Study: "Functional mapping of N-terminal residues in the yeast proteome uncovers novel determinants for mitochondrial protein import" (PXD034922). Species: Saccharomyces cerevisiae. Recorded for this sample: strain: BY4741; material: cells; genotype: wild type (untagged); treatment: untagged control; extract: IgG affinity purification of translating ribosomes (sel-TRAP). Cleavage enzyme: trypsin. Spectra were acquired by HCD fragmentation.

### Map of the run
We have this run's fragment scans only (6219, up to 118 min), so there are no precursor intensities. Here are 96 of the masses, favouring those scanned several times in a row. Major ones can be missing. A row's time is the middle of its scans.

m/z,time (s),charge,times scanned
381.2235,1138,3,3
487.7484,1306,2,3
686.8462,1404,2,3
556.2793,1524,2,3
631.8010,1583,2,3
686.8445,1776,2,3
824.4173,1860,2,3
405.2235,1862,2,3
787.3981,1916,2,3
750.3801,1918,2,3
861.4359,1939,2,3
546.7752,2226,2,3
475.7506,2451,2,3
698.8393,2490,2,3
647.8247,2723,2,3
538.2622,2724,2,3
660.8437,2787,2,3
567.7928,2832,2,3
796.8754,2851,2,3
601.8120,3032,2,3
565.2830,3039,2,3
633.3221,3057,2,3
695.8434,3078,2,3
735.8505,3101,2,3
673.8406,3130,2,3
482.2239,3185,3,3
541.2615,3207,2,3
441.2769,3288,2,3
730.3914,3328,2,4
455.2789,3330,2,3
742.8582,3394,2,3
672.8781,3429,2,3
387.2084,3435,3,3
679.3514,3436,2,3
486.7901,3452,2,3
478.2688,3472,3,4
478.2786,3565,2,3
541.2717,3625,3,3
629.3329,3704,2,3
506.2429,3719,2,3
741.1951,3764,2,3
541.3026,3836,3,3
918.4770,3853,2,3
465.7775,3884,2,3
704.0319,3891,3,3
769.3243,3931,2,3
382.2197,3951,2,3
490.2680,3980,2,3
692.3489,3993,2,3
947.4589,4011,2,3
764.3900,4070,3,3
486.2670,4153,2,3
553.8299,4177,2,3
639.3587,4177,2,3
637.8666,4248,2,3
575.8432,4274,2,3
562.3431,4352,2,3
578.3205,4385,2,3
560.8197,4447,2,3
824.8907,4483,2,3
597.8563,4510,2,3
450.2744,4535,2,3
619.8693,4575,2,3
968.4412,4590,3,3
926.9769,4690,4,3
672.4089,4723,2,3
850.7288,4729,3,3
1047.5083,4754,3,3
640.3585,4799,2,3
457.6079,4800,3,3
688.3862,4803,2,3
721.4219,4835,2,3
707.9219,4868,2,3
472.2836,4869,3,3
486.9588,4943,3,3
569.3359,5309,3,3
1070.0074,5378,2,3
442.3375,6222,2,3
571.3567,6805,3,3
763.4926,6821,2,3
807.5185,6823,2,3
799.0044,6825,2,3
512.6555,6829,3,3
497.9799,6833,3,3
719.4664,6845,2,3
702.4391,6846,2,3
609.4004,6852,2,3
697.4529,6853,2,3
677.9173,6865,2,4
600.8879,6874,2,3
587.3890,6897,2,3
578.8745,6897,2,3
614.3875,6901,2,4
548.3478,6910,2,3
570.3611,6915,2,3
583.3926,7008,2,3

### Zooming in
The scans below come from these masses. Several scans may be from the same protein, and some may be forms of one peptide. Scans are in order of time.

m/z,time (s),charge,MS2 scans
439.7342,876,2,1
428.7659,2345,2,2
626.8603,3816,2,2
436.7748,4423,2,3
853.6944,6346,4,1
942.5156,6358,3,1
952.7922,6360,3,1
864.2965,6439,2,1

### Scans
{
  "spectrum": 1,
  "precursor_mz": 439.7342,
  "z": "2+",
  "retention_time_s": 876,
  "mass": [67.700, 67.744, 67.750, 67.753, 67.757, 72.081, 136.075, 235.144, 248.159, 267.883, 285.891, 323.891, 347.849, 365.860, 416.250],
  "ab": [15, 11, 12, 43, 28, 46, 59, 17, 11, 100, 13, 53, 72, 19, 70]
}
Peak labels: immonium V = 72.081; immonium Y = 136.075; y2 = 248.159; y4 = 416.250
Proposed peptide: EAYVPATK
Match confidence: doubtful, 35%

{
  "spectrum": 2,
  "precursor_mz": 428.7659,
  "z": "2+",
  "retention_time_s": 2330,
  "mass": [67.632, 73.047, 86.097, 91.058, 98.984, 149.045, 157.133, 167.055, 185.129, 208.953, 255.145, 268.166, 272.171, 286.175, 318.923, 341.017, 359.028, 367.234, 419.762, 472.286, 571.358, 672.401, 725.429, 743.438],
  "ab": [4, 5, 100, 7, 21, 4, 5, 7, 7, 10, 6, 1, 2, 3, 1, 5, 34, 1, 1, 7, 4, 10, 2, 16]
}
Peak labels: immonium L/I = 86.097; y2-NH3 = 255.145; y2 = 272.171; precursor-H2O 2+ = 419.762; b4 = 472.286; y6-H2O = 725.429; y6 = 743.438
Proposed peptide: IKETLPR
Match confidence: tentative, 45%

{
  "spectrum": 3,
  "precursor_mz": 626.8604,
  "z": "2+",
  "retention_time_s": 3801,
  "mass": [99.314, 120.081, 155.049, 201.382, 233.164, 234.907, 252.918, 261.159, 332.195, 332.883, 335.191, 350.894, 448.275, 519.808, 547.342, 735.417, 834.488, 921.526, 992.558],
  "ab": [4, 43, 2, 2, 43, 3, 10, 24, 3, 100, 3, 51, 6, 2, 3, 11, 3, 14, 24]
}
Peak labels: none made
Proposed peptide: no peptide assigned

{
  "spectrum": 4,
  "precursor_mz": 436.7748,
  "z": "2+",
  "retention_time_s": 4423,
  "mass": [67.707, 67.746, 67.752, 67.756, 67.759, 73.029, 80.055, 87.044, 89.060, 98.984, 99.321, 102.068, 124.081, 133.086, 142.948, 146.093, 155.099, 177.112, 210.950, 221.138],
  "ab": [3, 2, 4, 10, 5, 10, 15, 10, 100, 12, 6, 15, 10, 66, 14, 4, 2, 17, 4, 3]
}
Peak labels: none made
Proposed peptide: no reliable match

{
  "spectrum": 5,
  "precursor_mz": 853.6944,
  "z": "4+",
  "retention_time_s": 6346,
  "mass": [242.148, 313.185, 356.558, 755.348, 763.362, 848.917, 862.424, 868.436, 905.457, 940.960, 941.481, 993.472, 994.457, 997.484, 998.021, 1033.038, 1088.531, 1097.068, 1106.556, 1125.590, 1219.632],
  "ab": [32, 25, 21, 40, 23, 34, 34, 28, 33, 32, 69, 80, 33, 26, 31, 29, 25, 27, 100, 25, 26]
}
Peak labels: IQ internal = 242.148; IQA internal = 313.185; y6 = 755.348; b7 = 763.362; y14 2+ = 848.917; b8 = 862.424; y7 = 868.436; y15 2+ = 905.457; b9 = 993.472; y8 = 997.484; y18 2+ = 1033.038; b10-H2O = 1088.531; y19 2+ = 1097.068; b10 = 1106.556; b11 = 1219.632
Proposed peptide: FSADKVDVMIIQAIALLDDLDKELNTYAMR
Match confidence: fairly confident, 90%

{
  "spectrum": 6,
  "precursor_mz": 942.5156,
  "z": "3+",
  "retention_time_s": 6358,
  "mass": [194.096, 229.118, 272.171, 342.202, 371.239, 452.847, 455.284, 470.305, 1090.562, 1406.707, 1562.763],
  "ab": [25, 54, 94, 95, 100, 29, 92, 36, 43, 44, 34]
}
Peak labels: b2 = 229.118; y2 = 272.171; b3 = 342.202; y3 = 371.239; b4 = 455.284; y4 = 470.305; y10 = 1090.562; y13 = 1406.707; y15 = 1562.763
Proposed peptide: DLLLLDVAPLSLGVGMQGDMFGIVVPR
Match confidence: fairly confident, 90%

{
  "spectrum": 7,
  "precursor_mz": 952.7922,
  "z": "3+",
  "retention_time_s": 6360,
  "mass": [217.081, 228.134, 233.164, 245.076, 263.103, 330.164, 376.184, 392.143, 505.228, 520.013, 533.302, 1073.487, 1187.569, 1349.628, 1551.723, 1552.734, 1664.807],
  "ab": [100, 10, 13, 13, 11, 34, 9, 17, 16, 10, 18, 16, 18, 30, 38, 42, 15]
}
Peak labels: b2 = 217.081; LN internal = 228.134; DE internal = 245.076; FD internal = 263.103; b3 = 330.164; IFD internal = 376.184; FDE internal = 392.143; EIFD internal = 505.228; y4 = 533.302; y8 = 1073.487; y10 = 1349.628; y12 = 1551.723; y12 isotope = 1552.734; y13 = 1664.807
Proposed peptide: SEIFDEILNMITTYIDFYDETKR
Match confidence: fairly confident, 90%

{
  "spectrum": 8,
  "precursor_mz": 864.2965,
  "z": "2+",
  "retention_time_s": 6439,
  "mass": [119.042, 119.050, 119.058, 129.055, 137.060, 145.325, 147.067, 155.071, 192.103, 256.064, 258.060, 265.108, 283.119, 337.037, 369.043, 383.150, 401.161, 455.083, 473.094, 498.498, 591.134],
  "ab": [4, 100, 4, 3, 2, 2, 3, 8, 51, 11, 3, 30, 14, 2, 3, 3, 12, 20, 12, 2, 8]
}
Peak labels: none made
Proposed peptide: no reliable match

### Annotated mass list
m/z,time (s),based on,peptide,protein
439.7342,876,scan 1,EAYVPATK (only a guess),"STM1, if the peptide is right"
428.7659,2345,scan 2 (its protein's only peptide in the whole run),IKETLPR (only a guess),"GFD1, if the peptide is right (rests on one peptide)"
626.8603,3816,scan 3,not assigned,-
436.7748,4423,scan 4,"likely a PEG-type polymer or detergent, one of a series 44.026 Da apart in neutral mass",-
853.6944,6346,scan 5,FSADKVDVMIIQAIALLDDLDKELNTYAMR,NOP58
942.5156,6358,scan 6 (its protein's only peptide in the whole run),DLLLLDVAPLSLGVGMQGDMFGIVVPR,SSB1 (rests on one peptide)
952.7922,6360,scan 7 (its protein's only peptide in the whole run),SEIFDEILNMITTYIDFYDETKR,URB1 (rests on one peptide)
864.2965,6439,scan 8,not assigned,-